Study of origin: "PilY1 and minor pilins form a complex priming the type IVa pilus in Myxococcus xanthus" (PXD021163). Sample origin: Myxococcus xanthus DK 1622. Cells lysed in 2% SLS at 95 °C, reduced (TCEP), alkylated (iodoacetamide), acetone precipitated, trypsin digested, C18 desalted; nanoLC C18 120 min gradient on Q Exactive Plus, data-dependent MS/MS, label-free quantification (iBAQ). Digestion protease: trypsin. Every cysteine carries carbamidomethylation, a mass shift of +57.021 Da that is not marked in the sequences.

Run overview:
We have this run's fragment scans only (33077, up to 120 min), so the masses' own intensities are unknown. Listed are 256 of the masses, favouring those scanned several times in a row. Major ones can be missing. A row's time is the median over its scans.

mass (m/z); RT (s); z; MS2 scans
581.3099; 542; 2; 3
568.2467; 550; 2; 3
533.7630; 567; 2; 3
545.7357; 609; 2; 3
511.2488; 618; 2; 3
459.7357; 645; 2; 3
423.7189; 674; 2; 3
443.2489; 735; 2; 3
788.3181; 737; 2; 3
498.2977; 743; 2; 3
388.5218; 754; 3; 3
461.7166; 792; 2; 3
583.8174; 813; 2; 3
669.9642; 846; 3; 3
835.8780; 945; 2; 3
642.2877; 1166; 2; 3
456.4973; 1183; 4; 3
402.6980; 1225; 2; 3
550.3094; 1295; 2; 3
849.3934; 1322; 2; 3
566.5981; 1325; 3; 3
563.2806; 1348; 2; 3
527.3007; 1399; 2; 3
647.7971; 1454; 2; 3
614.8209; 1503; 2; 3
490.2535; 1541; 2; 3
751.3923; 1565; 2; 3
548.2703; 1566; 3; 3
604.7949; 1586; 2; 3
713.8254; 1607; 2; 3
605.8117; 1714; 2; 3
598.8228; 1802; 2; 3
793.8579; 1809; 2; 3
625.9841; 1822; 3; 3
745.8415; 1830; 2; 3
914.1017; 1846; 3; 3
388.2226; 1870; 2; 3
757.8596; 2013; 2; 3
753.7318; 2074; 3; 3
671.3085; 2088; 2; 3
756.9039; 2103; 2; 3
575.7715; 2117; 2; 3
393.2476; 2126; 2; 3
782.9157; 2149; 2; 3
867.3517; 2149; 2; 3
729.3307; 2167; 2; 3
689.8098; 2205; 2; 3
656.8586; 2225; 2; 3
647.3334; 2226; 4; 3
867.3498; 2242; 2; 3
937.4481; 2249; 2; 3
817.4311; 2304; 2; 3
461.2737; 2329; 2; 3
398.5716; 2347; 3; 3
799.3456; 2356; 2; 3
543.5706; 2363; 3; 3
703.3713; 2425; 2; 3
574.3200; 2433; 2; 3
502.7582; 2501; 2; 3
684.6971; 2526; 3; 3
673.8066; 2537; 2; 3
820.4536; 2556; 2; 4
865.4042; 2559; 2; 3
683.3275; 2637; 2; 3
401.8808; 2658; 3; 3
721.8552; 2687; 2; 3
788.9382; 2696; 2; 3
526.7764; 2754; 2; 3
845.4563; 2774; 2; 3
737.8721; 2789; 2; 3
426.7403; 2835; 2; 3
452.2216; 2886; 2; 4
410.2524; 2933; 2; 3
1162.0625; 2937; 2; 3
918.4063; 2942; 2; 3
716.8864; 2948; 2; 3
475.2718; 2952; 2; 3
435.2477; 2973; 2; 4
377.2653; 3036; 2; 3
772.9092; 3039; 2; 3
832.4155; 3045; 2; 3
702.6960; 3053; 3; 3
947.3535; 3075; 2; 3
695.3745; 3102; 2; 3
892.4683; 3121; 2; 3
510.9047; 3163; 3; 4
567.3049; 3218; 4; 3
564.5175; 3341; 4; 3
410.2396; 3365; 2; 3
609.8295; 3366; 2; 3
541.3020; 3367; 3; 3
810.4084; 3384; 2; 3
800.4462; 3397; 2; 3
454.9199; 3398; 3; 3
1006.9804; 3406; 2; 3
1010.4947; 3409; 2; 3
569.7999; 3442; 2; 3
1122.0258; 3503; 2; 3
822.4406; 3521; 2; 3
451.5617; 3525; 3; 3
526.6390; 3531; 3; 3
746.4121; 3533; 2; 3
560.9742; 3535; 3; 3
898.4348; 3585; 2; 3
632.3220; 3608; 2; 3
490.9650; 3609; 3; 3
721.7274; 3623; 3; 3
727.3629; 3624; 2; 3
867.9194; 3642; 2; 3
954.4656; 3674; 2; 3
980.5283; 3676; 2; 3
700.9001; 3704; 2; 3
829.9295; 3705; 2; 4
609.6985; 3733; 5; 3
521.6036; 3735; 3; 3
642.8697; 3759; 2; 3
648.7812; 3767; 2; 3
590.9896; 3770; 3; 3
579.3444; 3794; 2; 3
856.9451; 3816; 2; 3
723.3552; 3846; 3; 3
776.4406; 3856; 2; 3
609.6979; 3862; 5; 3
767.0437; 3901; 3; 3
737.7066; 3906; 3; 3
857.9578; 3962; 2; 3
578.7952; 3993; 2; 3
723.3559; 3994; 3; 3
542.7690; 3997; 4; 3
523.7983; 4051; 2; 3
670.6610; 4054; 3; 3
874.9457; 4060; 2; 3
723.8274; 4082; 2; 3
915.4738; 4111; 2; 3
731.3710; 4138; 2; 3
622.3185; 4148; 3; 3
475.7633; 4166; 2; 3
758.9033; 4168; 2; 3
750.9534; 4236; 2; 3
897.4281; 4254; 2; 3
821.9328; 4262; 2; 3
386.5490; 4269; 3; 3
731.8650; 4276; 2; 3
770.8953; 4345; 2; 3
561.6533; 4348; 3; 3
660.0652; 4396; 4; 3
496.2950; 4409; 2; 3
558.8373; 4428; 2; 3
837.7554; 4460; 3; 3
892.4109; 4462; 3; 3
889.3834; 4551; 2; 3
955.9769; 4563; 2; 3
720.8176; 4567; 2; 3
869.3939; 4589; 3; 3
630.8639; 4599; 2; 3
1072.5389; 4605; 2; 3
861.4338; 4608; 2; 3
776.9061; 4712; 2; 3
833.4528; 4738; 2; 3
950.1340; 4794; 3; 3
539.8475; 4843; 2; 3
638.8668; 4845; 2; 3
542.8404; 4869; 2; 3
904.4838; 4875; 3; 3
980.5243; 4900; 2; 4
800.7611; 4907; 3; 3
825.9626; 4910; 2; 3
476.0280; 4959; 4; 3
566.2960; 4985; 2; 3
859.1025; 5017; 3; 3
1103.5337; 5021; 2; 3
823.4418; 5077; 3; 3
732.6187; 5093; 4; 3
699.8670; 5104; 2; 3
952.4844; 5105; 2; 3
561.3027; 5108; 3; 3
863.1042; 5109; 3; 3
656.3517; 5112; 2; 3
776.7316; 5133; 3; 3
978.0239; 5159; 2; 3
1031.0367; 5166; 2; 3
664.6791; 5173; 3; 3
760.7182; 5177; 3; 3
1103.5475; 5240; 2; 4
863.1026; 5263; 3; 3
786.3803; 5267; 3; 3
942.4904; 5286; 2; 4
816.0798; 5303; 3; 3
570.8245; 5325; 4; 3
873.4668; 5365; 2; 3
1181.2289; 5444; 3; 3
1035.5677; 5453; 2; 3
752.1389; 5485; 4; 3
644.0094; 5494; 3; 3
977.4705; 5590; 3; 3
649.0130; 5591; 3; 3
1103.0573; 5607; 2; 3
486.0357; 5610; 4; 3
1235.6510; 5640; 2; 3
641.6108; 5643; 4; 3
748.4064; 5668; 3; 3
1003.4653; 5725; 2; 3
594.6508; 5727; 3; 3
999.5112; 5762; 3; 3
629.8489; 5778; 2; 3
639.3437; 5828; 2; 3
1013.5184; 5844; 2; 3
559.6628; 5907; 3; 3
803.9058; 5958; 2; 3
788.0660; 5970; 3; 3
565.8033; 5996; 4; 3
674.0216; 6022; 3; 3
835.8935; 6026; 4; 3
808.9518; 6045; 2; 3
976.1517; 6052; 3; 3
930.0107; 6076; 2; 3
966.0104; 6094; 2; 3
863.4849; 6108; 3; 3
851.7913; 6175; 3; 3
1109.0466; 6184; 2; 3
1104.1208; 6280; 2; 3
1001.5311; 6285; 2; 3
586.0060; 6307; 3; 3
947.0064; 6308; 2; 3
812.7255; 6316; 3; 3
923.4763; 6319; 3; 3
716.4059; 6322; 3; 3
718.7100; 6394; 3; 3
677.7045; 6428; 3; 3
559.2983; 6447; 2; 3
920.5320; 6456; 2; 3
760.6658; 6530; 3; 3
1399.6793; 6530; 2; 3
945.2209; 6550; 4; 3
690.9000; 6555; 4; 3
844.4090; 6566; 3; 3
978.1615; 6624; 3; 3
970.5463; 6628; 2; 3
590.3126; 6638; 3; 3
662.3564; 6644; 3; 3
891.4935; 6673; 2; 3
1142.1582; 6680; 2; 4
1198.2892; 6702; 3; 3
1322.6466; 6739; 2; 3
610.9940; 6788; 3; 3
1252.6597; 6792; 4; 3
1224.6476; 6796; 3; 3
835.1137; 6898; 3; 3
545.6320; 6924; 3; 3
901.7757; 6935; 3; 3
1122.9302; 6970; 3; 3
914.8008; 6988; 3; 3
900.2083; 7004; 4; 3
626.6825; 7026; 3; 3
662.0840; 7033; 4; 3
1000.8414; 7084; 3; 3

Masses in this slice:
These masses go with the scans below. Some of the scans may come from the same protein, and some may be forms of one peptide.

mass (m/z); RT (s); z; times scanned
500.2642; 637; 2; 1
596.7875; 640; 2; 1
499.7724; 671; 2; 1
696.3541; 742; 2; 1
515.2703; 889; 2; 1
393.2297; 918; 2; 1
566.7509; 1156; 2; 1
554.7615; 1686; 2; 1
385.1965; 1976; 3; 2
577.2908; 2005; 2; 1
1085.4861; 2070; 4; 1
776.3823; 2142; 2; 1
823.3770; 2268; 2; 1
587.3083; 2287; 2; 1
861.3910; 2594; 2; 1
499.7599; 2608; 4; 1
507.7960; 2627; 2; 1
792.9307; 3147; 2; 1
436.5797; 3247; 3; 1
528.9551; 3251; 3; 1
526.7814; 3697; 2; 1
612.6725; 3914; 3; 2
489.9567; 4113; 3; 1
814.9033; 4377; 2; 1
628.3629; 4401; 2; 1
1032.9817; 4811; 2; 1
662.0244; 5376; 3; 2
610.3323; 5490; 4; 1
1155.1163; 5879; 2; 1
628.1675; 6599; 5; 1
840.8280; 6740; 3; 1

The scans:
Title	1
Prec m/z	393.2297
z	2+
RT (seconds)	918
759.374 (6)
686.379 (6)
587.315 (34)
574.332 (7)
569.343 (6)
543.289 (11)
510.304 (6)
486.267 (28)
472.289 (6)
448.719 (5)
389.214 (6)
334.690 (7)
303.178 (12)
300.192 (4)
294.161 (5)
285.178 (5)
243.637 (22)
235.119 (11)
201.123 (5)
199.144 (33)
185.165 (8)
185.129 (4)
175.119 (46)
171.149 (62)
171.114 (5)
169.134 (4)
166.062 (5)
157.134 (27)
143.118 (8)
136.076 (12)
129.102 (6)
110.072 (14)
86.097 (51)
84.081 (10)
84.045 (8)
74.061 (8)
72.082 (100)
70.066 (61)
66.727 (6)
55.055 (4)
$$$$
Ions assigned:
175.119: y1 +R
389.214: y3 +VD
486.267: y4 +P
243.637: y4^2+
587.315: y5 +T
294.161: y5^2+
686.379: y6 +V
199.144: b2 +VV
300.192: b3 +T
334.690: y6-H2O^2+
171.149: a2
201.123: int. VT
70.066: Imm-P
72.082: Imm-V
74.061: Imm-T
Sequence: VVTPVDR 99%
From: Dolichyl-phosphate-mannose-protein mannosyltransferase family protein (MXAN_5585, Q1D0U9)

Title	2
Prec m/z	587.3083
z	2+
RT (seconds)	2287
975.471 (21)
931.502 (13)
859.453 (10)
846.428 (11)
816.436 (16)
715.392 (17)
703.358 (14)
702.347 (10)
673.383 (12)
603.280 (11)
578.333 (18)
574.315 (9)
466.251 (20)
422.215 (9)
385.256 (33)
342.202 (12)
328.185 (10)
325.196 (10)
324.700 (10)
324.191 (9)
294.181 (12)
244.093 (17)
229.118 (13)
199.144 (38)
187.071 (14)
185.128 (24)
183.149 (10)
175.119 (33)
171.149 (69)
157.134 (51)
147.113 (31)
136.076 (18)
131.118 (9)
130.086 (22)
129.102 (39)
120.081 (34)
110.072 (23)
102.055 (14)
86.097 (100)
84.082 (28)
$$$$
Ions assigned:
147.113: y1 +K
294.181: y2 +F
578.333: y5 +GNL
715.392: y6 +H
846.428: y7 +M
975.471: y8 +E
199.144: b2 +VV
328.185: b3 +E
129.102: y1-H2O
130.086: y1-NH3
171.149: a2
229.118: int. VE
422.215: int. HGNL
84.082: Imm-K-NH3
86.097: Imm-L/I
102.055: Imm-E
110.072: Imm-H
120.081: Imm-F
Sequence: VVEMHGNLFK 99%
From: NAD-dependent protein deacylase (cobB, Q1D737)

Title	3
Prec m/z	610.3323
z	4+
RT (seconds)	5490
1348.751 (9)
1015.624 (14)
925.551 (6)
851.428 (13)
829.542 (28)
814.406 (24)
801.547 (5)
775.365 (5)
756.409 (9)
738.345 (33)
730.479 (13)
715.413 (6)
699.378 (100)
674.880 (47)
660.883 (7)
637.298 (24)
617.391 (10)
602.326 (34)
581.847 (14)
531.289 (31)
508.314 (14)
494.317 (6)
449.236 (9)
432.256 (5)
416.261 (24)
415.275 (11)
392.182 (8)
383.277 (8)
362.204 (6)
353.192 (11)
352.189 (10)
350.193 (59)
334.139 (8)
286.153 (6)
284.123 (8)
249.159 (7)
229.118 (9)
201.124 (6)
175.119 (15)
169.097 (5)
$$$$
Ions assigned:
175.119: y1 +R
416.261: y3 +IQ
531.289: y4 +D
602.326: y5 +A
699.378: y6 +P
350.193: y6^2+
814.406: y7 +D
383.277: b3 +LLR
617.391: b5 +PH
730.479: b6 +I
829.542: b7 +V
415.275: b7^2+
1015.624: b8 +W
508.314: b8^2+
581.847: b9^2+ +F
1348.751: b11 +GE
674.880: b11^2+
756.409: b12^2+ +Y
286.153: y2-NH3
801.547: a7
169.097: int. PA
201.124: int. LD-CO
229.118: int. LD
284.123: int. DPA
334.139: int. FGE
392.182: int. YLD
Sequence: LLRPHIVWFGEYLDPADIQR 99%
From: NAD-dependent protein deacylase (cobB, Q1D737)

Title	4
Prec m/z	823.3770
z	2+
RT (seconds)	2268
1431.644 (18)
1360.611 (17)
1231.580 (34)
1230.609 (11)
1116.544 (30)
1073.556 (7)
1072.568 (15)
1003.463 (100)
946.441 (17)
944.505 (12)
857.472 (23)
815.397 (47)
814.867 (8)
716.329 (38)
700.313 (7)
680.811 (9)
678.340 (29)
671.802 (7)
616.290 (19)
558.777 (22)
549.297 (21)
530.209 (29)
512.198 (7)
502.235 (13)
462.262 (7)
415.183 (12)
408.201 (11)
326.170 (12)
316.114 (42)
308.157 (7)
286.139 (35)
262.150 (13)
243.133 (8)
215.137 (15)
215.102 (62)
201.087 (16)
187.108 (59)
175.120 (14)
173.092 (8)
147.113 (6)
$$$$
Ions assigned:
175.120: y1 +R
262.150: y2 +S
462.262: y4 +TV
549.297: y5 +S
678.340: y6 +E
815.397: y7 +H
408.201: y7^2+
946.441: y8 +M
1003.463: y9 +G
502.235: y9^2+
1116.544: y10 +I
558.777: y10^2+
1231.580: y11 +D
616.290: y11^2+
1360.611: y12 +E
680.811: y12^2+
1431.644: y13 +A
716.329: y13^2+
215.102: b2 +DV
286.139: b3 +A
415.183: b4 +E
530.209: b5 +D
700.313: b7 +IG
671.802: y12-H2O^2+
512.198: b5-H2O
187.108: a2
814.867: parent-NH3^2+
173.092: int. AE-CO
201.087: int. AE
316.114: int. AED
Sequence: DVAEDIGMHESTVSR 99%
From: RNA polymerase factor sigma-54 (rpoN, A0A7Y4ICQ3)

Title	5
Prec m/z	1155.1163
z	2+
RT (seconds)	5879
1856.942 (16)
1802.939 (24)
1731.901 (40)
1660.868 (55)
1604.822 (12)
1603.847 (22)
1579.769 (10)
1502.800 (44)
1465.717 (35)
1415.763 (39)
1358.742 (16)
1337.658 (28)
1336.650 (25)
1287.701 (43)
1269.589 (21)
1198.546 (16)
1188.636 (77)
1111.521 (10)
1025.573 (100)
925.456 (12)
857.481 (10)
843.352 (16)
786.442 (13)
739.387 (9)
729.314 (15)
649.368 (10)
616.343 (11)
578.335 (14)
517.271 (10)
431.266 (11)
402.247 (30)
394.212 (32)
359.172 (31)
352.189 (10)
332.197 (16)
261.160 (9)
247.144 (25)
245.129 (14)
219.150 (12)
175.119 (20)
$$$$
Ions assigned:
175.119: y1 +R
402.247: y3 +QV
517.271: y4 +D
616.343: y5 +V
786.442: y7 +GI
857.481: y8 +A
1025.573: y10 +PA
1188.636: y11 +Y
1287.701: y12 +V
1358.742: y13 +A
1415.763: y14 +G
1502.800: y15 +S
1603.847: y16 +T
1660.868: y17 +G
1731.901: y18 +A
1802.939: y19 +A
247.144: b2 +FV
394.212: b3 +F
578.335: b5 +LA
649.368: b6 +A
219.150: a2
261.160: int. FL
332.197: int. FLA
431.266: int. VFLA
Sequence: FVFLAAGTSGAVYPAAGIVDQVR 99%
From: NAD-dependent protein deacylase (cobB, Q1D737)

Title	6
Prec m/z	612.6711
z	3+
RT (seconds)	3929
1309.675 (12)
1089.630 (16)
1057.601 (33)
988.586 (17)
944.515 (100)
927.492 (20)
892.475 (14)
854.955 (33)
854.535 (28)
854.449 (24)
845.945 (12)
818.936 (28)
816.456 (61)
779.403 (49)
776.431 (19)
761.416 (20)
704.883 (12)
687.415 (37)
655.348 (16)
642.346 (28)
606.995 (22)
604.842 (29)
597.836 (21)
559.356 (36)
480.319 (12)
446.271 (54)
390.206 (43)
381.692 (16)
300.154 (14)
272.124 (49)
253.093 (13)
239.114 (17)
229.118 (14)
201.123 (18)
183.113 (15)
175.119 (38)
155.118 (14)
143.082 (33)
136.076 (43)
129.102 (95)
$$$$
Ions assigned:
175.119: y1 +R
446.271: y4 +GTL
559.356: y5 +L
687.415: y6 +Q
816.456: y7 +E
944.515: y8 +Q
1057.601: y9 +I
597.836: y10^2+ +H
1309.675: y11 +D
655.348: y11^2+
704.883: y12^2+ +V
761.416: y13^2+ +L
818.936: y14^2+ +D
854.449: y15^2+ +A
642.346: b6
779.403: b7 +H
390.206: b7^2+
927.492: y8-NH3
845.945: y15-NH3^2+
183.113: b2-NH3
381.692: b7-NH3^2+
606.995: parent-NH3^3+
201.123: int. DL-CO
229.118: int. DL
253.093: int. DH
300.154: int. ADL
854.955: y15^2+ 13C
Sequence: KADLVDHIQEQLGTLR 99%
From: RNA polymerase factor sigma-54 (rpoN, A0A7Y4ICQ3)

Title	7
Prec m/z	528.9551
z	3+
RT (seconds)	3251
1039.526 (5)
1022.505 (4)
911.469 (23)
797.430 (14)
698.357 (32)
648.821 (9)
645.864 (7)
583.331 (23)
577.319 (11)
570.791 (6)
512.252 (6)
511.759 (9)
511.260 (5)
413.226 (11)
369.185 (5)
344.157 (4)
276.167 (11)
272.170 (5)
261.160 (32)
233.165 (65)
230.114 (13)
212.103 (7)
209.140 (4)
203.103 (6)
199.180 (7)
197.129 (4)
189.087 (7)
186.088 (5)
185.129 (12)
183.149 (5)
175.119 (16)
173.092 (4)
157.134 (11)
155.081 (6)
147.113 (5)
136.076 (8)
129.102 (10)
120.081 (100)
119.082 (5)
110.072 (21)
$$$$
Ions assigned:
175.119: y1 +R
276.167: y2 +T
413.226: y3 +H
583.331: y5 +GL
698.357: y6 +D
797.430: y7 +V
911.469: y8 +N
1039.526: y9 +Q
570.791: y10^2+ +T
261.160: b2 +FL
1022.505: y9-NH3
511.260: y9-H2O^2+
511.759: y9-NH3^2+
233.165: a2
155.081: int. AT-H2O
157.134: int. LA-CO
173.092: int. AT
185.129: int. LA
212.103: int. TQ-H2O
230.114: int. TQ
344.157: int. TQN
110.072: Imm-H
120.081: Imm-F
Sequence: FLLATQNVDGLHTR 99%
From: NAD-dependent protein deacylase (cobB, Q1D737)

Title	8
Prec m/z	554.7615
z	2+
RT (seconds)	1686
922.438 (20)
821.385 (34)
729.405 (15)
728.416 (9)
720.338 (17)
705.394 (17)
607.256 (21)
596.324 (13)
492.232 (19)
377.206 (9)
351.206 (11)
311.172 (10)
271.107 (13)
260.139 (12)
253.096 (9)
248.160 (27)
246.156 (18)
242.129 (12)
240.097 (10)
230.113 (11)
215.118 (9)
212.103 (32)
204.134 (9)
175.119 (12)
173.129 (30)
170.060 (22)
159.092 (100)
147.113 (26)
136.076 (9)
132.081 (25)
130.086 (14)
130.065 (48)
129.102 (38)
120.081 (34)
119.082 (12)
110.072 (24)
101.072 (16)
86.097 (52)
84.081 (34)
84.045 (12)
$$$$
Ions assigned:
147.113: y1 +K
248.160: y2 +T
377.206: y3 +E
492.232: y4 +D
607.256: y5 +D
720.338: y6 +I
821.385: y7 +T
922.438: y8 +T
129.102: y1-H2O
130.086: y1-NH3
260.139: a2
84.045: Imm-E-H2O
84.081: Imm-K-NH3
86.097: Imm-L/I
159.092: Imm-W
Sequence: WTTIDDETK 99%
From: DUF2147 domain-containing protein (MXAN_2208, Q1DA93)

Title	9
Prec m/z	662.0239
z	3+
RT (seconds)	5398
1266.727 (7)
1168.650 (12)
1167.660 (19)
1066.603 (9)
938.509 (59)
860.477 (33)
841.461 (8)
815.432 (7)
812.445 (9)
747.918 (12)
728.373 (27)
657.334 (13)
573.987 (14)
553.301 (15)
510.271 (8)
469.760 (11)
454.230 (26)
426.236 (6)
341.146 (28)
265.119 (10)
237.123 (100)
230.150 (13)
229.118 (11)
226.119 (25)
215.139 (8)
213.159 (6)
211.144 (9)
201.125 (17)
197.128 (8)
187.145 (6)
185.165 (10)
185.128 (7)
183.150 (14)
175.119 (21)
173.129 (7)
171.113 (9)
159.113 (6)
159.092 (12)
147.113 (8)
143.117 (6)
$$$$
Ions assigned:
175.119: y1 +R
510.271: y4 +FTS
657.334: y5 +F
728.373: y6 +A
841.461: y7 +I
938.509: y8 +P
469.760: y8^2+
1066.603: y9 +K
1167.660: y10 +T
1266.727: y11 +V
747.918: y13^2+ +DL
860.477: y15^2+ +PQ
573.987: y15^3+
265.119: b2 +TY
237.123: a2
173.129: int. VT-CO
183.150: int. PI-CO
185.128: int. IA
185.165: int. LV-CO
201.125: int. VT
211.144: int. PI
213.159: int. LV
226.119: int. PQ
229.118: int. DL
230.150: int. TK
341.146: int. PQD
454.230: int. PQDL
553.301: int. PQDLV
Sequence: TYPQDLVTKPIAFFTSR 99%
From: Dolichyl-phosphate-mannose-protein mannosyltransferase family protein (MXAN_5585, Q1D0U9)

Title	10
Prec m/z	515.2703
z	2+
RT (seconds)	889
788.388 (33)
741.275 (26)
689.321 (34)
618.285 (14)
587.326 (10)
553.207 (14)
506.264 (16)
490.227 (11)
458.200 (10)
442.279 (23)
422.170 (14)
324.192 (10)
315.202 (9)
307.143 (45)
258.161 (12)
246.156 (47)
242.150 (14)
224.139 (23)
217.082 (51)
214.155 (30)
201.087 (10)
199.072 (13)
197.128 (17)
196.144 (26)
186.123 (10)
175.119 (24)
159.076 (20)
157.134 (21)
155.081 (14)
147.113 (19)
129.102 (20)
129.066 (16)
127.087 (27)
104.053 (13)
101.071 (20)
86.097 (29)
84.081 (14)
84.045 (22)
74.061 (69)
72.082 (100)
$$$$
Ions assigned:
175.119: y1 +R
246.156: y2 +A
490.227: y4 +ED
618.285: y5 +Q
689.321: y6 +A
788.388: y7 +V
242.150: b2 +QL
224.139: b2-H2O
324.192: b3-NH3
101.071: a1
214.155: a2
506.264: parent-H2O^2+
72.082: Imm-V
84.045: Imm-E-H2O
86.097: Imm-L/I
Sequence: QLVAQEDAR 99%
From: RNA polymerase factor sigma-54 (rpoN, A0A7Y4ICQ3)

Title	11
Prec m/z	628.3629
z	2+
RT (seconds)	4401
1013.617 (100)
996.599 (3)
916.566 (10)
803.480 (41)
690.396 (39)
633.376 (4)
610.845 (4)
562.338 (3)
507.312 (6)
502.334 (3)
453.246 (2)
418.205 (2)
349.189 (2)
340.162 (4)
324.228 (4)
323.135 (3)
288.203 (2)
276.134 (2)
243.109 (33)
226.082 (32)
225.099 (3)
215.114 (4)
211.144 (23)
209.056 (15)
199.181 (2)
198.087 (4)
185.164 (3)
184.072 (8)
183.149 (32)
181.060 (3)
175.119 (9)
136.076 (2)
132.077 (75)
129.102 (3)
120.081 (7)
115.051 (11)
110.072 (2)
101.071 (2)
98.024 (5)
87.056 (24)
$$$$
Ions assigned:
175.119: y1 +R
288.203: y2 +L
502.334: y4 +TI
633.376: y5 +M
690.396: y6 +G
803.480: y7 +I
916.566: y8 +I
1013.617: y9 +P
507.312: y9^2+
243.109: b2 +NQ
340.162: b3 +P
453.246: b4 +I
996.599: y9-NH3
562.338: y10-H2O^2+
225.099: b2-H2O
226.082: b2-NH3
323.135: b3-NH3
87.056: a1
215.114: a2
183.149: int. PI-CO
211.144: int. PI
324.228: int. PII
101.071: Imm-Q
Sequence: NQPIIGMTILR 99%
From: DUF2147 domain-containing protein (MXAN_2208, Q1DA93)

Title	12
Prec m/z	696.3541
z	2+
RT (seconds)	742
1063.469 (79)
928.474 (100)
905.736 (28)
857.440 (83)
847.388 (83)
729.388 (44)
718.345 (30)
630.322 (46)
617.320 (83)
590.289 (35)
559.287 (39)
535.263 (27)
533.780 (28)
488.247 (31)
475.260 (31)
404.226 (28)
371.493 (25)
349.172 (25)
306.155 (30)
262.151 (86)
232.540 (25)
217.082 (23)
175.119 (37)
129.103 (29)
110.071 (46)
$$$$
Ions assigned:
175.119: y1 +R
262.151: y2 +S
488.247: y4 +PE
559.287: y5 +A
630.322: y6 +A
729.388: y7 +V
857.440: y8 +Q
928.474: y9 +A
617.320: y12^2+ +PAH
535.263: b6
217.082: int. ES
306.155: int. PAH
110.071: Imm-H
Sequence: ASPAHAQVAAPESR 99%
From: Polyketide synthase (MXAN_3936, Q1D5F7)

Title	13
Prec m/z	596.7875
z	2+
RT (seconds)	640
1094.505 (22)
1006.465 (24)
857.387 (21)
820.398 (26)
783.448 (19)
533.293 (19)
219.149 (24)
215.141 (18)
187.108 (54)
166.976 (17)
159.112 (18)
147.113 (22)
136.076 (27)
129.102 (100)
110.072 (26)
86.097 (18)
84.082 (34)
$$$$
Ions assigned:
147.113: y1 +K
533.293: y5
820.398: y8 +DTA
1006.465: y10 +GE
187.108: b2 +VS
129.102: y1-H2O
159.112: a2
84.082: Imm-K-NH3
Sequence: VSGEDTASEAVK 90%
From: RNA polymerase factor sigma-54 (rpoN, A0A7Y4ICQ3)

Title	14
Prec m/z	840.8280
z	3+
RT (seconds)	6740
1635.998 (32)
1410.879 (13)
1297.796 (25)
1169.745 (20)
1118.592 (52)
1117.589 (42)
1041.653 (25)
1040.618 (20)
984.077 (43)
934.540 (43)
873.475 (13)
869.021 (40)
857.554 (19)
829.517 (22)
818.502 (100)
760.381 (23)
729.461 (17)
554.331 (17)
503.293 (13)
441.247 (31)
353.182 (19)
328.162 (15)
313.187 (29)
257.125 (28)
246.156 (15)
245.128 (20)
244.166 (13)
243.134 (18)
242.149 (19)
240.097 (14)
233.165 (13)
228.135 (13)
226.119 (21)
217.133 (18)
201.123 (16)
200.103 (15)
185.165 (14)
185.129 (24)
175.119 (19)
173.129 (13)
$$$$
Ions assigned:
175.119: y1 +R
503.293: y4 +QLS
729.461: y6 +LL
857.554: y7 +K
1169.745: y10 +QAI
1297.796: y11 +Q
1410.879: y12 +L
1635.998: y14 +PQ
818.502: y14^2+
869.021: y15^2+ +T
934.540: y16^2+ +M
984.077: y17^2+ +V
1040.618: y18^2+ +L
185.129: b2 +LA
313.187: b3 +Q
441.247: b4 +Q
554.331: b5 +L
245.128: y2-NH3
173.129: int. LS-CO
200.103: int. AQ
201.123: int. LS
226.119: int. PQ
242.149: int. QL
257.125: int. QQ
328.162: int. AQQ
Sequence: LAQQLVMTPQLQQAIKLLQLSR 99%
From: RNA polymerase factor sigma-54 (rpoN, A0A7Y4ICQ3)

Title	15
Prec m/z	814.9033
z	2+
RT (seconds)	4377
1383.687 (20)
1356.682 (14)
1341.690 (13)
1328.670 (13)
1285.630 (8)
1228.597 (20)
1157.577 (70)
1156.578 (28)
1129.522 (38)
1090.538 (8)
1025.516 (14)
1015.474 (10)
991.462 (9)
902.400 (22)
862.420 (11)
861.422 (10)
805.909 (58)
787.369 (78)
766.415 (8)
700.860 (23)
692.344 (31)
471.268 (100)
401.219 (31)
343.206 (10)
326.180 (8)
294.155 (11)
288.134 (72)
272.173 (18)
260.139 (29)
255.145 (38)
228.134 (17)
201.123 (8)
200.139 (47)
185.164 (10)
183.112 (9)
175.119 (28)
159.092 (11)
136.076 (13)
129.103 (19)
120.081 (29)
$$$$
Ions assigned:
175.119: y1 +R
787.369: y7
902.400: y8 +D
1015.474: y9 +L
1129.522: y10 +N
1228.597: y11 +V
1341.690: y12 +L
288.134: b2 +TW
401.219: b3 +L
260.139: a2
805.909: parent-H2O^2+
200.139: int. NL-CO
228.134: int. NL
159.092: Imm-W
Sequence: TWLVNLDPAENSNR 99%
From: NAD-dependent protein deacylase (cobB, Q1D737)

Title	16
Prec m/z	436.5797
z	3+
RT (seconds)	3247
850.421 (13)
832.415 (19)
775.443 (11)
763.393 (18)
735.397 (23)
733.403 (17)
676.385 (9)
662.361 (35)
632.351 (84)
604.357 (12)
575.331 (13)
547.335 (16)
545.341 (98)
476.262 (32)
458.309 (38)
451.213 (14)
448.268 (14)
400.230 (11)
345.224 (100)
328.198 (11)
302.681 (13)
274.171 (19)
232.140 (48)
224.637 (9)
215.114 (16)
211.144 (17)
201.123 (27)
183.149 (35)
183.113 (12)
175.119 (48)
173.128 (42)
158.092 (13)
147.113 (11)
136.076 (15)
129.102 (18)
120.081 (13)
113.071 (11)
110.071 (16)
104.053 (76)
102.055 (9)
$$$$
Ions assigned:
175.119: y1 +R
232.140: y2 +G
345.224: y3 +L
458.309: y4 +L
545.341: y5 +S
676.385: y6 +M
733.403: y7 +G
476.262: b4
575.331: b5 +V
632.351: b6 +G
763.393: b7 +M
850.421: b8 +S
158.092: y1-NH3
215.114: y2-NH3
328.198: y3-NH3
120.081: b2-NH3^2+
832.415: b8-H2O
448.268: a4
547.335: a5
604.357: a6
735.397: a7
173.128: int. SL-CO
183.113: int. SL-H2O
201.123: int. SL
104.053: Imm-M
136.076: Imm-Y
Sequence: VRGYVGMSLLGR 99%
From: DUF2147 domain-containing protein (MXAN_2208, Q1DA93)

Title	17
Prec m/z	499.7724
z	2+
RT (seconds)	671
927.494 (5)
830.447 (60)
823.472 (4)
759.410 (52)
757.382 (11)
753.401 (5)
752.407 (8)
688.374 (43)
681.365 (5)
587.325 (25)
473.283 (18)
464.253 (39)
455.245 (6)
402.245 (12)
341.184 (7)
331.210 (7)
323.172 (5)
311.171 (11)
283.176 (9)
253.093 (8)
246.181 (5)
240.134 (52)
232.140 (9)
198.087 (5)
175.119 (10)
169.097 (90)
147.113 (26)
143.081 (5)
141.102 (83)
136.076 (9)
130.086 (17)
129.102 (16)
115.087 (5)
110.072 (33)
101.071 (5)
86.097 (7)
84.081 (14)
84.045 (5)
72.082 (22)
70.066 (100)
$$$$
Ions assigned:
175.119: y1 +R
232.140: y2 +G
331.210: y3 +V
402.245: y4 +A
473.283: y5 +A
587.325: y6 +N
688.374: y7 +T
759.410: y8 +A
830.447: y9 +A
927.494: y10 +P
464.253: y10^2+
169.097: b2 +AP
240.134: b3 +A
311.171: b4 +A
455.245: y10-H2O^2+
141.102: a2
283.176: a4
115.087: int. AA-CO
143.081: int. AA
341.184: int. PAAT
70.066: Imm-P
72.082: Imm-V
Sequence: APAATNAAVGR 99%
From: DUF2147 domain-containing protein (MXAN_2208, Q1DA93)

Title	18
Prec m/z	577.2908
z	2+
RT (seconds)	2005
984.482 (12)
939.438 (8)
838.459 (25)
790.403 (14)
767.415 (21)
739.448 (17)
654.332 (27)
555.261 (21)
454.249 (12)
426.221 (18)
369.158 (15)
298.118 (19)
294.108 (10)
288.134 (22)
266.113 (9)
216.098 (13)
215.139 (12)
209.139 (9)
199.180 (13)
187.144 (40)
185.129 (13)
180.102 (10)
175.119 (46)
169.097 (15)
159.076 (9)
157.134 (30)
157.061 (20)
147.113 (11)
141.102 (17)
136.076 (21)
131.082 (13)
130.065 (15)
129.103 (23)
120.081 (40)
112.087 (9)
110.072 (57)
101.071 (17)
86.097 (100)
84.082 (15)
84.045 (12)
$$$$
Ions assigned:
175.119: y1 +R
426.221: y3 +HN
555.261: y4 +E
654.332: y5 +V
767.415: y6 +L
838.459: y7 +A
298.118: b2-H2O
369.158: b3-H2O
288.134: a2
157.134: int. AL-CO
185.129: int. AL
84.045: Imm-E-H2O
86.097: Imm-L/I
110.072: Imm-H
112.087: Imm-R-NH3
Sequence: EWALVEHNR 99%
From: Dolichyl-phosphate-mannose-protein mannosyltransferase family protein (MXAN_5585, Q1D0U9)

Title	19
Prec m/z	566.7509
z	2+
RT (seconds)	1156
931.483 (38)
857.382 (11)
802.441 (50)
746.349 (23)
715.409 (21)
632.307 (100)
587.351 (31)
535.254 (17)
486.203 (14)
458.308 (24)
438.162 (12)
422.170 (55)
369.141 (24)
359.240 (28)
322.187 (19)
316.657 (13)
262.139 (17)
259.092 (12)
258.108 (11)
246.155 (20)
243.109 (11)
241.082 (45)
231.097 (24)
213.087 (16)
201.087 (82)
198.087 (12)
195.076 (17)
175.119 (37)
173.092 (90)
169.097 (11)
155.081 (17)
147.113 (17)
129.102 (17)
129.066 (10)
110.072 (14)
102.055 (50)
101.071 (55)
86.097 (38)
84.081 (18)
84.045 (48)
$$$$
Ions assigned:
147.113: y1 +K
262.139: y2 +D
422.170: y3 +C
535.254: y4 +L
632.307: y5 +P
316.657: y5^2+
746.349: y6 +N
259.092: b2 +EE
129.102: y1-H2O
857.382: y7-NH3
241.082: b2-H2O
369.141: b3-H2O
102.055: a1
231.097: a2
486.203: int. PLCD
84.045: Imm-E-H2O
84.081: Imm-K-NH3
86.097: Imm-L/I
101.071: Imm-Q
Sequence: EEQNPLCDK 99%
From: DUF2147 domain-containing protein (MXAN_2208, Q1DA93)

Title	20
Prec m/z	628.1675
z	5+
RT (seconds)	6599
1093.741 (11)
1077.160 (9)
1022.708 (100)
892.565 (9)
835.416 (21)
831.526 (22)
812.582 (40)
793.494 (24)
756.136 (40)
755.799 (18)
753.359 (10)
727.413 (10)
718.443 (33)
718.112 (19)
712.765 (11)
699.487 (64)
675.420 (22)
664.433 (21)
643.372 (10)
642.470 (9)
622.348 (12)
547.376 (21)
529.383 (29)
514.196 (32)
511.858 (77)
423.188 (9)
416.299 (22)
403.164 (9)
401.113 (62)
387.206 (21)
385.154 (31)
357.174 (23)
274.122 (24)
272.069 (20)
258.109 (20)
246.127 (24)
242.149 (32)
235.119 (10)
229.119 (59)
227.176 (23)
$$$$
Ions assigned:
416.299: y3 +IKR
529.383: y4 +I
642.470: y5 +L
699.487: y6 +G
812.582: y7 +L
1022.708: y9 +PL
511.858: y9^2+
1093.741: y10 +A
547.376: y10^2+
664.433: y12^2+ +PH
675.420: y18^3+
718.112: y19^3+ +Q
755.799: y20^3+ +I
793.494: y21^3+ +L
229.119: b2 +DL
357.174: b3 +Q
227.176: int. LL
235.119: int. PH
242.149: int. LQ
246.127: int. CL-CO
258.109: int. QE
274.122: int. CL
385.154: int. ECL-H2O
387.206: int. CLL
403.164: int. ECL
718.443: y19^3+ 13C
756.136: y20^3+ 13C
Sequence: DLQECLLIQLQGIREPHAPLLGLIIKR 99%
From: RNA polymerase factor sigma-54 (rpoN, A0A7Y4ICQ3)

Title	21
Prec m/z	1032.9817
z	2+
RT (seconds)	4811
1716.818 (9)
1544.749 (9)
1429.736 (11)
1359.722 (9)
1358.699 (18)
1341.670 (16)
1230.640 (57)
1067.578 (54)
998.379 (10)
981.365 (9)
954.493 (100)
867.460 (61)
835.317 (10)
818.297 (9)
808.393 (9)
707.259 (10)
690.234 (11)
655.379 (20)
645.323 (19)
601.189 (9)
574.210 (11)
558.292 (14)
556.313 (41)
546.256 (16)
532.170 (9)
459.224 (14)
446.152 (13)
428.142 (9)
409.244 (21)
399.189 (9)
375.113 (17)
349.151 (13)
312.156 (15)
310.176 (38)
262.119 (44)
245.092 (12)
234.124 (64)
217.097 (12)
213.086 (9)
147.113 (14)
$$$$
Ions assigned:
147.113: y1 +K
310.176: y2 +Y
409.244: y3 +V
556.313: y4 +F
655.379: y5 +V
867.460: y7 +PD
954.493: y8 +S
1067.578: y9 +I
1230.640: y10 +Y
1358.699: y11 +Q
1429.736: y12 +A
1544.749: y13 +D
1716.818: y15 +GD
262.119: b2 +NF
349.151: b3 +S
707.259: b7
835.317: b8 +Q
998.379: b9 +Y
1341.670: y11-NH3
245.092: b2-NH3
690.234: b7-NH3
818.297: b8-NH3
981.365: b9-NH3
234.124: a2
213.086: int. PD
312.156: int. PDV
375.113: int. SGDD
399.189: int. SPDV
459.224: int. PDVF
558.292: int. PDVFV
Sequence: NFSGDDAQYISPDVFVYK 99%
From: RNA polymerase factor sigma-54 (rpoN, A0A7Y4ICQ3)

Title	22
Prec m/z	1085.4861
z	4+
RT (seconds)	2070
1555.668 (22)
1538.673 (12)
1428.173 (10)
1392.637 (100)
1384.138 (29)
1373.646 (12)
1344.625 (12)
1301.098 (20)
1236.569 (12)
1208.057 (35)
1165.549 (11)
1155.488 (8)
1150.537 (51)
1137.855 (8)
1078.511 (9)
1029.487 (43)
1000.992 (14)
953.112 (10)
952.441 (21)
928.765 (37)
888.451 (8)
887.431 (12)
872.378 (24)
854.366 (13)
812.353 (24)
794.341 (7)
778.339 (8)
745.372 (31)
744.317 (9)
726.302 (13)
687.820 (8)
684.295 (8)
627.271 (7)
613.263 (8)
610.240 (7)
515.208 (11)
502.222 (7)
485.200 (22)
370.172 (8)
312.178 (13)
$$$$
Ions assigned:
1555.668: y29^2+
872.378: y7-H2O
1344.625: y12-NH3
1078.511: y20-NH3^2+
Sequence: EEM[Oxidation]EQNPLLEQPDEQAPGDVGDKEPGEASLEADNM[Oxidation]ELPR 35%
From: RNA polymerase factor sigma-54 (rpoN, A0A7Y4ICQ3), if the peptide is right

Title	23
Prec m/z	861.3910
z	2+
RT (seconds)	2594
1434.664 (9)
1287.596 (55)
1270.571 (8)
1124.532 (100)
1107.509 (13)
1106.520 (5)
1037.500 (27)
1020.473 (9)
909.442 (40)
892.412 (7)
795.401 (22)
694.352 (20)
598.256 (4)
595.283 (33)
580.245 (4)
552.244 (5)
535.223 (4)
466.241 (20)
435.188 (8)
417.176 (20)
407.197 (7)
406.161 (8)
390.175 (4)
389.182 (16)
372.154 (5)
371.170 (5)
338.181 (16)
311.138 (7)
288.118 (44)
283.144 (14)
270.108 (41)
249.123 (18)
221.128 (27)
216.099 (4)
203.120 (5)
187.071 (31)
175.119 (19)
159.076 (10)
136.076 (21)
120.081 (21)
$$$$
Ions assigned:
175.119: y1 +R
338.181: y2 +Y
466.241: y3 +Q
595.283: y4 +E
694.352: y5 +V
795.401: y6 +T
909.442: y7 +N
1037.500: y8 +Q
1124.532: y9 +S
1287.596: y10 +Y
1434.664: y11 +F
187.071: b2 +GE
288.118: b3 +T
435.188: b4 +F
598.256: b5 +Y
892.412: y7-NH3
1020.473: y8-NH3
1106.520: y9-H2O
1107.509: y9-NH3
1270.571: y10-NH3
270.108: b3-H2O
417.176: b4-H2O
580.245: b5-H2O
159.076: a2
216.099: int. SQ
221.128: int. TF-CO
249.123: int. TF
283.144: int. FY-CO
311.138: int. FY
120.081: Imm-F
136.076: Imm-Y
Sequence: GETFYSQNTVEQYR 99%
From: Dolichyl-phosphate-mannose-protein mannosyltransferase family protein (MXAN_5585, Q1D0U9)

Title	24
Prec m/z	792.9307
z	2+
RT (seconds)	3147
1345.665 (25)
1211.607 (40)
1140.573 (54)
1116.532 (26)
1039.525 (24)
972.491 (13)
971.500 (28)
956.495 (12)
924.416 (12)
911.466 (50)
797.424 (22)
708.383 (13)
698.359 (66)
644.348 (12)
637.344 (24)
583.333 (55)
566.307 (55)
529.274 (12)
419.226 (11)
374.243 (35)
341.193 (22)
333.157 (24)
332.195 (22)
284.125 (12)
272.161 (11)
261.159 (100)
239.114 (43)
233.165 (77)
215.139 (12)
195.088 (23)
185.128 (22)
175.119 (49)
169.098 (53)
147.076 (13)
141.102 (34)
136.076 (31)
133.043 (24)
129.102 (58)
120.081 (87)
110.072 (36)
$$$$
Same neutral mass as scan 7, at another charge, but 2 min earlier. Shared peaks include that scan's b2, y1, y5, y6, y7, y8 and y9.
Ions assigned:
175.119: y1 +R
583.333: y5
698.359: y6 +D
797.424: y7 +V
911.466: y8 +N
1039.525: y9 +Q
1140.573: y10 +T
1211.607: y11 +A
261.159: b2 +FL
374.243: b3 +L
566.307: y5-NH3
233.165: a2
185.128: int. LA
239.114: int. HT
110.072: Imm-H
120.081: Imm-F
Sequence: FLLATQNVDGLHTR 99%
From: NAD-dependent protein deacylase (cobB, Q1D737)

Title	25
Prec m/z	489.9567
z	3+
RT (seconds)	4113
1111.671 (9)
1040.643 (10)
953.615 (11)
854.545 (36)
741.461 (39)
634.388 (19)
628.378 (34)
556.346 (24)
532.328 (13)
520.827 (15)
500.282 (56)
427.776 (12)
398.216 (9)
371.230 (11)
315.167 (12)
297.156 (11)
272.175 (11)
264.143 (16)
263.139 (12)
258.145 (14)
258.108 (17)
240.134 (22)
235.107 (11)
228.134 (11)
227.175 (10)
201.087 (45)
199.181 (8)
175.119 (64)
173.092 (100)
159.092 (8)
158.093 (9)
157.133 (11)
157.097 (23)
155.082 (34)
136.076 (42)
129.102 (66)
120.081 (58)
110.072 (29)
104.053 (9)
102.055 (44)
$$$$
Ions assigned:
175.119: y1 +R
500.282: y4 +PLD
628.378: y5 +K
741.461: y6 +L
371.230: y6^2+
854.545: y7 +L
427.776: y7^2+
953.615: y8 +V
1040.643: y9 +S
520.827: y9^2+
556.346: y10^2+ +A
634.388: y12^2+ +GV
201.087: b2 +AE
258.108: b3 +G
158.093: y1-NH3
173.092: a2
129.102: int. GV-CO
157.097: int. GV
199.181: int. LL-CO
227.175: int. LL
228.134: int. GVA
240.134: int. VAS-H2O
258.145: int. VAS
315.167: int. GVAS
102.055: Imm-E
Sequence: AEGVASVLLKPLDR 99%
From: Polyketide synthase (MXAN_3936, Q1D5F7)

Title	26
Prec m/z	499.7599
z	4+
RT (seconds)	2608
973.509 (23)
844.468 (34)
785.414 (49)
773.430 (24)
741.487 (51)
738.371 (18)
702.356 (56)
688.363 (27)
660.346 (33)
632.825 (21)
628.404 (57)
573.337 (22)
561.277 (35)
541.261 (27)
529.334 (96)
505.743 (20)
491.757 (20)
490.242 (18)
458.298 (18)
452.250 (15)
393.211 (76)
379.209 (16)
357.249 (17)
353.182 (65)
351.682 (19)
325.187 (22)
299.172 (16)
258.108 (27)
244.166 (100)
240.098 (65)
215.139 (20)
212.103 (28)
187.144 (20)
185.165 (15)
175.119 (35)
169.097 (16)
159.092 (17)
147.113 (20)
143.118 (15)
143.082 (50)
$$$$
Ions assigned:
175.119: y1 +R
490.242: y3 +WE
561.277: y4 +A
660.346: y5 +V
773.430: y6 +L
844.468: y7 +A
973.509: y8 +E
632.825: y11^2+ +PGH
738.371: y13^2+ +PN
143.082: b2 +AA
379.209: int. AAVH
159.092: Imm-W
Sequence: AAAAVHPNPGHEALVAWER 99%
From: NAD-dependent protein deacylase (cobB, Q1D737)

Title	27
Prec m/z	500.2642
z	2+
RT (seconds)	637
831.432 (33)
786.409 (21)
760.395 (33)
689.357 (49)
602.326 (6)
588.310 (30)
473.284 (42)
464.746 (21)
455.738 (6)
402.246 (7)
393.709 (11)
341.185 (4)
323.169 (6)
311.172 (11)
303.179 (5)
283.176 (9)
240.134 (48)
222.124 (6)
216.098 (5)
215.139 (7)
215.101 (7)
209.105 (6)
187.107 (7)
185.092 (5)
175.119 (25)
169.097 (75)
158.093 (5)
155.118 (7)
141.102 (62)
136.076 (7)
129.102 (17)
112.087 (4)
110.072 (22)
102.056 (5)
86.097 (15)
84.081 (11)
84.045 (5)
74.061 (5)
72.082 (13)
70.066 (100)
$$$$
Compared with scan 17, the neutral mass is about 0.98 Da heavier. Shared peaks include that scan's b2, b3, b4, y1, y4 and y5. Moved by the same mass, divided by the ion's charge: that scan's y6 to 588.310, y7 to 689.357, y8 to 760.395, y9 to 831.432, y10^2+ to 464.746.
Ions assigned:
175.119: y1 +R
402.246: y4 +AVG
473.284: y5 +A
588.310: y6 +N[Deamidated]
689.357: y7 +T
760.395: y8 +A
831.432: y9 +A
464.746: y10^2+ +P
169.097: b2 +AP
240.134: b3 +A
311.172: b4 +A
158.093: y1-NH3
455.738: y10-H2O^2+
222.124: b3-H2O
141.102: a2
283.176: a4
341.185: int. PAAT
70.066: Imm-P
72.082: Imm-V
74.061: Imm-T
112.087: Imm-R-NH3
Sequence: APAATN[Deamidated]AAVGR 99%
From: DUF2147 domain-containing protein (MXAN_2208, Q1DA93)

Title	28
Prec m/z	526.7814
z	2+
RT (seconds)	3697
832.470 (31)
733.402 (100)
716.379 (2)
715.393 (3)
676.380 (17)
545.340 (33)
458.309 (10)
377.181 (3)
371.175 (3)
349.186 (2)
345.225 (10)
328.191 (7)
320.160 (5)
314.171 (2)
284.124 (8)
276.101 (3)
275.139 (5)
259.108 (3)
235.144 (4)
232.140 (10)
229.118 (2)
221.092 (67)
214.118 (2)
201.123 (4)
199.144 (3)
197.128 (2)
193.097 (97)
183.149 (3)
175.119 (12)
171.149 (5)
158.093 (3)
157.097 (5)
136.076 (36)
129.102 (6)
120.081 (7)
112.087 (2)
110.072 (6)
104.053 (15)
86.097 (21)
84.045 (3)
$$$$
Against scan 16, the neutral mass is about 255.17 Da lighter. The peaks in common include that scan's y1, y2, y3, y4, y5, y6 and y7. Moved by the same mass: that scan's b4 to 221.092 (b2 here), b5 to 320.160 (b3 here), b6 to 377.181 (b4 here).
Ions assigned:
175.119: y1 +R
232.140: y2 +G
345.225: y3 +L
458.309: y4 +L
545.340: y5 +S
676.380: y6 +M
733.402: y7 +G
832.470: y8 +V
221.092: b2 +GY
320.160: b3 +V
377.181: b4 +G
158.093: y1-NH3
715.393: y7-H2O
716.379: y7-NH3
193.097: a2
349.186: a4
129.102: int. VG-CO
157.097: int. VG
201.123: int. SL
276.101: int. GMS
86.097: Imm-L/I
104.053: Imm-M
112.087: Imm-R-NH3
136.076: Imm-Y
Sequence: GYVGMSLLGR 99%
From: DUF2147 domain-containing protein (MXAN_2208, Q1DA93)

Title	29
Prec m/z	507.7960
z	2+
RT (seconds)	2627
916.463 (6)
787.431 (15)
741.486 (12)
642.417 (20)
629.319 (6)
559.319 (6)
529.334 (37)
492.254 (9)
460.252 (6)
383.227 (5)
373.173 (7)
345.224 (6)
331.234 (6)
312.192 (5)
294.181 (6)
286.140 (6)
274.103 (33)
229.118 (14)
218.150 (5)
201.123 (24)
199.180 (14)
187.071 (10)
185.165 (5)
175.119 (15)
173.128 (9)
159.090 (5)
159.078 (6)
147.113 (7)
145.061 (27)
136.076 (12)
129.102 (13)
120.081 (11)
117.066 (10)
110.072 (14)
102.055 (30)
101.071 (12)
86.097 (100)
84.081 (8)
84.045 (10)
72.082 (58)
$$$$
Ions assigned:
147.113: y1 +K
218.150: y2 +A
331.234: y3 +L
529.334: y5 +PT
642.417: y6 +L
741.486: y7 +V
145.061: b2 +SG
274.103: b3 +E
373.173: b4 +V
129.102: y1-H2O
201.123: y2-NH3
117.066: a2
187.071: int. GE
229.118: int. EV
286.140: int. GEV
294.181: int. LPT-H2O
312.192: int. LPT
383.227: int. PTLA
72.082: Imm-V
84.045: Imm-E-H2O
84.081: Imm-K-NH3
86.097: Imm-L/I
102.055: Imm-E
Sequence: SGEVLPTLAK 99%
From: NAD-dependent protein deacylase (cobB, Q1D737)

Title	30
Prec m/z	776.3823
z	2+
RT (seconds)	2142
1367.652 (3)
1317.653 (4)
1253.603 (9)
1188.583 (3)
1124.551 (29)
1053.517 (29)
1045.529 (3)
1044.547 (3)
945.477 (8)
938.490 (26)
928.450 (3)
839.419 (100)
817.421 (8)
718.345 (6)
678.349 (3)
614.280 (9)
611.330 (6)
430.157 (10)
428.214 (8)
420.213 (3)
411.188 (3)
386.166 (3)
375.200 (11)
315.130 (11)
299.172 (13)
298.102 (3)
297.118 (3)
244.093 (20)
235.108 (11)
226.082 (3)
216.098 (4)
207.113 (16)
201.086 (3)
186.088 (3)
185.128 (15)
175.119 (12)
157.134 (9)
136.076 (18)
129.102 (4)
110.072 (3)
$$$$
Ions assigned:
175.119: y1 +R
375.200: y3 +AE
611.330: y5 +HV
839.419: y7 +PM
420.213: y7^2+
938.490: y8 +V
1053.517: y9 +D
1124.551: y10 +A
1253.603: y11 +E
1367.652: y12 +N
185.128: b2 +LA
299.172: b3 +N
428.214: b4 +E
614.280: b6 +AD
411.188: b4-NH3
157.134: a2
186.088: int. AN
201.086: int. EA
216.098: int. NE-CO
226.082: int. NE-H2O
244.093: int. NE
297.118: int. ANE-H2O
315.130: int. ANE
386.166: int. ANEA
430.157: int. NEAD
110.072: Imm-H
Sequence: LANEADVPMHVAER 99%
From: RNA polymerase factor sigma-54 (rpoN, A0A7Y4ICQ3)
Apparently also in the isolation window: YAEGSVQVEFGHTK/2 at m/z 776.37, with b2 235.108, y7 817.421, y8 945.477, y9 1044.547, y12 1317.653

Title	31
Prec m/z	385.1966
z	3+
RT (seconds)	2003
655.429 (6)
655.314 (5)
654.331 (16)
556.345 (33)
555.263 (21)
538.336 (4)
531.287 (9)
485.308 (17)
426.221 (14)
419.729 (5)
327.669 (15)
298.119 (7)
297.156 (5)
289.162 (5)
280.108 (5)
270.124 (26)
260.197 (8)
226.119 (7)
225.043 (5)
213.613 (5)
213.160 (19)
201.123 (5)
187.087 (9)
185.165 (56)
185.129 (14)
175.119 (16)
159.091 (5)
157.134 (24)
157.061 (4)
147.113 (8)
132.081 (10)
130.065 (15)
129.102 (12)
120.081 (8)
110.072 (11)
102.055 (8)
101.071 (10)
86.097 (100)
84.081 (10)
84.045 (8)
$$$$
The same neutral mass as scan 18, at another charge and at about the same time. The peaks in common include that scan's y1, y3, y4 and y5.
Ions assigned:
175.119: y1 +R
289.162: y2 +N
426.221: y3 +H
213.613: y3^2+
555.263: y4 +E
654.331: y5 +V
327.669: y5^2+
419.729: y7^2+ +AL
298.119: b2-H2O
102.055: a1
157.134: int. AL-CO
185.129: int. AL
185.165: int. LV-CO
213.160: int. LV
84.045: Imm-E-H2O
86.097: Imm-L/I
110.072: Imm-H
159.091: Imm-W
Sequence: EWALVEHNR 99%
From: Dolichyl-phosphate-mannose-protein mannosyltransferase family protein (MXAN_5585, Q1D0U9)

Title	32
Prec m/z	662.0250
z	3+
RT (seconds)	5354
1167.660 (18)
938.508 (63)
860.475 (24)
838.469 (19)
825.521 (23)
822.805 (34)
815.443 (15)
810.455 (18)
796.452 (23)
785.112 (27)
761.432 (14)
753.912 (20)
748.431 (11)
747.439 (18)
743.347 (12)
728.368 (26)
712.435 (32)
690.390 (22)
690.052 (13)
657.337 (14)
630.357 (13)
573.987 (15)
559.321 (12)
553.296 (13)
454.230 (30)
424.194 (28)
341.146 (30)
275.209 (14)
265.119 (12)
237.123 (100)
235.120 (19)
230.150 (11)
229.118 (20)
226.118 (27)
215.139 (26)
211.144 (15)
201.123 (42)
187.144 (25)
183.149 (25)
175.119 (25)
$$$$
The same precursor as scan 9. Shared peaks include scan 9's b2, y1, y5, y6, y8, y10, y15^2+ and y15^3+.
Ions assigned:
175.119: y1 +R
657.337: y5
728.368: y6 +A
938.508: y8 +PI
1167.660: y10 +TK
860.475: y15^2+
573.987: y15^3+
265.119: b2 +TY
237.123: a2
341.146: int. PQD
454.230: int. PQDL
553.296: int. PQDLV
Sequence: TYPQDLVTKPIAFFTSR 90%
From: Dolichyl-phosphate-mannose-protein mannosyltransferase family protein (MXAN_5585, Q1D0U9)

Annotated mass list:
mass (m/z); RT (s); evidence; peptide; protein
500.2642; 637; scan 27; APAATN[Deamidated]AAVGR; DUF2147 domain-containing protein (Q1DA93)
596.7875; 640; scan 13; VSGEDTASEAVK; rpoN
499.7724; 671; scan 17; APAATNAAVGR; DUF2147 domain-containing protein (Q1DA93)
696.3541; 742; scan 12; ASPAHAQVAAPESR; Polyketide synthase (Q1D5F7)
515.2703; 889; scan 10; QLVAQEDAR; rpoN
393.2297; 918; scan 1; VVTPVDR; Dolichyl-phosphate-mannose-protein mannosyltransferase family protein (Q1D0U9)
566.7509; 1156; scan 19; EEQNPLCDK; DUF2147 domain-containing protein (Q1DA93)
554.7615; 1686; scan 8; WTTIDDETK; DUF2147 domain-containing protein (Q1DA93)
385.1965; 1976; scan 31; EWALVEHNR; Dolichyl-phosphate-mannose-protein mannosyltransferase family protein (Q1D0U9)
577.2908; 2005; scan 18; EWALVEHNR; Dolichyl-phosphate-mannose-protein mannosyltransferase family protein (Q1D0U9)
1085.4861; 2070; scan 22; EEM[Oxidation]EQNPLLEQPDEQAPGDVGDKEPGEASLEADNM[Oxidation]ELPR (only a guess); rpoN, if the peptide is right
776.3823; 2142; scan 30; LANEADVPMHVAER; rpoN
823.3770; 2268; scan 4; DVAEDIGMHESTVSR; rpoN
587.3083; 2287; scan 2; VVEMHGNLFK; cobB
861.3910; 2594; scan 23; GETFYSQNTVEQYR; Dolichyl-phosphate-mannose-protein mannosyltransferase family protein (Q1D0U9)
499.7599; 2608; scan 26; AAAAVHPNPGHEALVAWER; cobB
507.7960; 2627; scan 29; SGEVLPTLAK; cobB
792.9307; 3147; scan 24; FLLATQNVDGLHTR; cobB
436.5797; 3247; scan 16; VRGYVGMSLLGR; DUF2147 domain-containing protein (Q1DA93)
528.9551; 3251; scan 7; FLLATQNVDGLHTR; cobB
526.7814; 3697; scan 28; GYVGMSLLGR; DUF2147 domain-containing protein (Q1DA93)
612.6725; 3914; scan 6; KADLVDHIQEQLGTLR; rpoN
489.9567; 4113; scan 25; AEGVASVLLKPLDR; Polyketide synthase (Q1D5F7)
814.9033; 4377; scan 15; TWLVNLDPAENSNR; cobB
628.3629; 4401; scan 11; NQPIIGMTILR; DUF2147 domain-containing protein (Q1DA93)
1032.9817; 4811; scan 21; NFSGDDAQYISPDVFVYK; rpoN
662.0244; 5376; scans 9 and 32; TYPQDLVTKPIAFFTSR; Dolichyl-phosphate-mannose-protein mannosyltransferase family protein (Q1D0U9)
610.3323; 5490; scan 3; LLRPHIVWFGEYLDPADIQR; cobB
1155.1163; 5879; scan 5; FVFLAAGTSGAVYPAAGIVDQVR; cobB
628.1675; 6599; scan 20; DLQECLLIQLQGIREPHAPLLGLIIKR; rpoN
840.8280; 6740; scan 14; LAQQLVMTPQLQQAIKLLQLSR; rpoN

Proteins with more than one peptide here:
- Scans 1, 9, 18, 23, 31 and 32: 4 peptides of Dolichyl-phosphate-mannose-protein mannosyltransferase family protein (MXAN_5585, Q1D0U9). These scans cover residues 429-445, 657-670, 688-696 and 709-715 of its 727 residues.
- Scans 2, 3, 5, 7, 15, 24, 26 and 29: 7 peptides of NAD-dependent protein deacylase (cobB, Q1D737). These scans cover residues 67-85, 91-104, 110-119, 150-169, 184-206, 212-225 and 234-243 of its 245 residues.
- Scans 4, 6, 10, 13, 14, 20, 21 and 30: 8 peptides of RNA polymerase factor sigma-54 (rpoN, A0A7Y4ICQ3). These scans cover residues 11-32, 142-157, 192-205, 222-248, 289-306, 397-411, 438-449 and 454-462 of its 505 residues. Scan 22 may belong here too.
- Scans 8, 11, 16, 17, 19, 27 and 28: 6 peptides of DUF2147 domain-containing protein (MXAN_2208, Q1DA93). These scans cover residues 26-45, 73-81, 88-98 and 136-147 of its 155 residues.
- Scans 12 and 25: 2 peptides of Polyketide synthase (MXAN_3936, Q1D5F7). These scans cover residues 264-277 and 1418-1431 of its 2182 residues.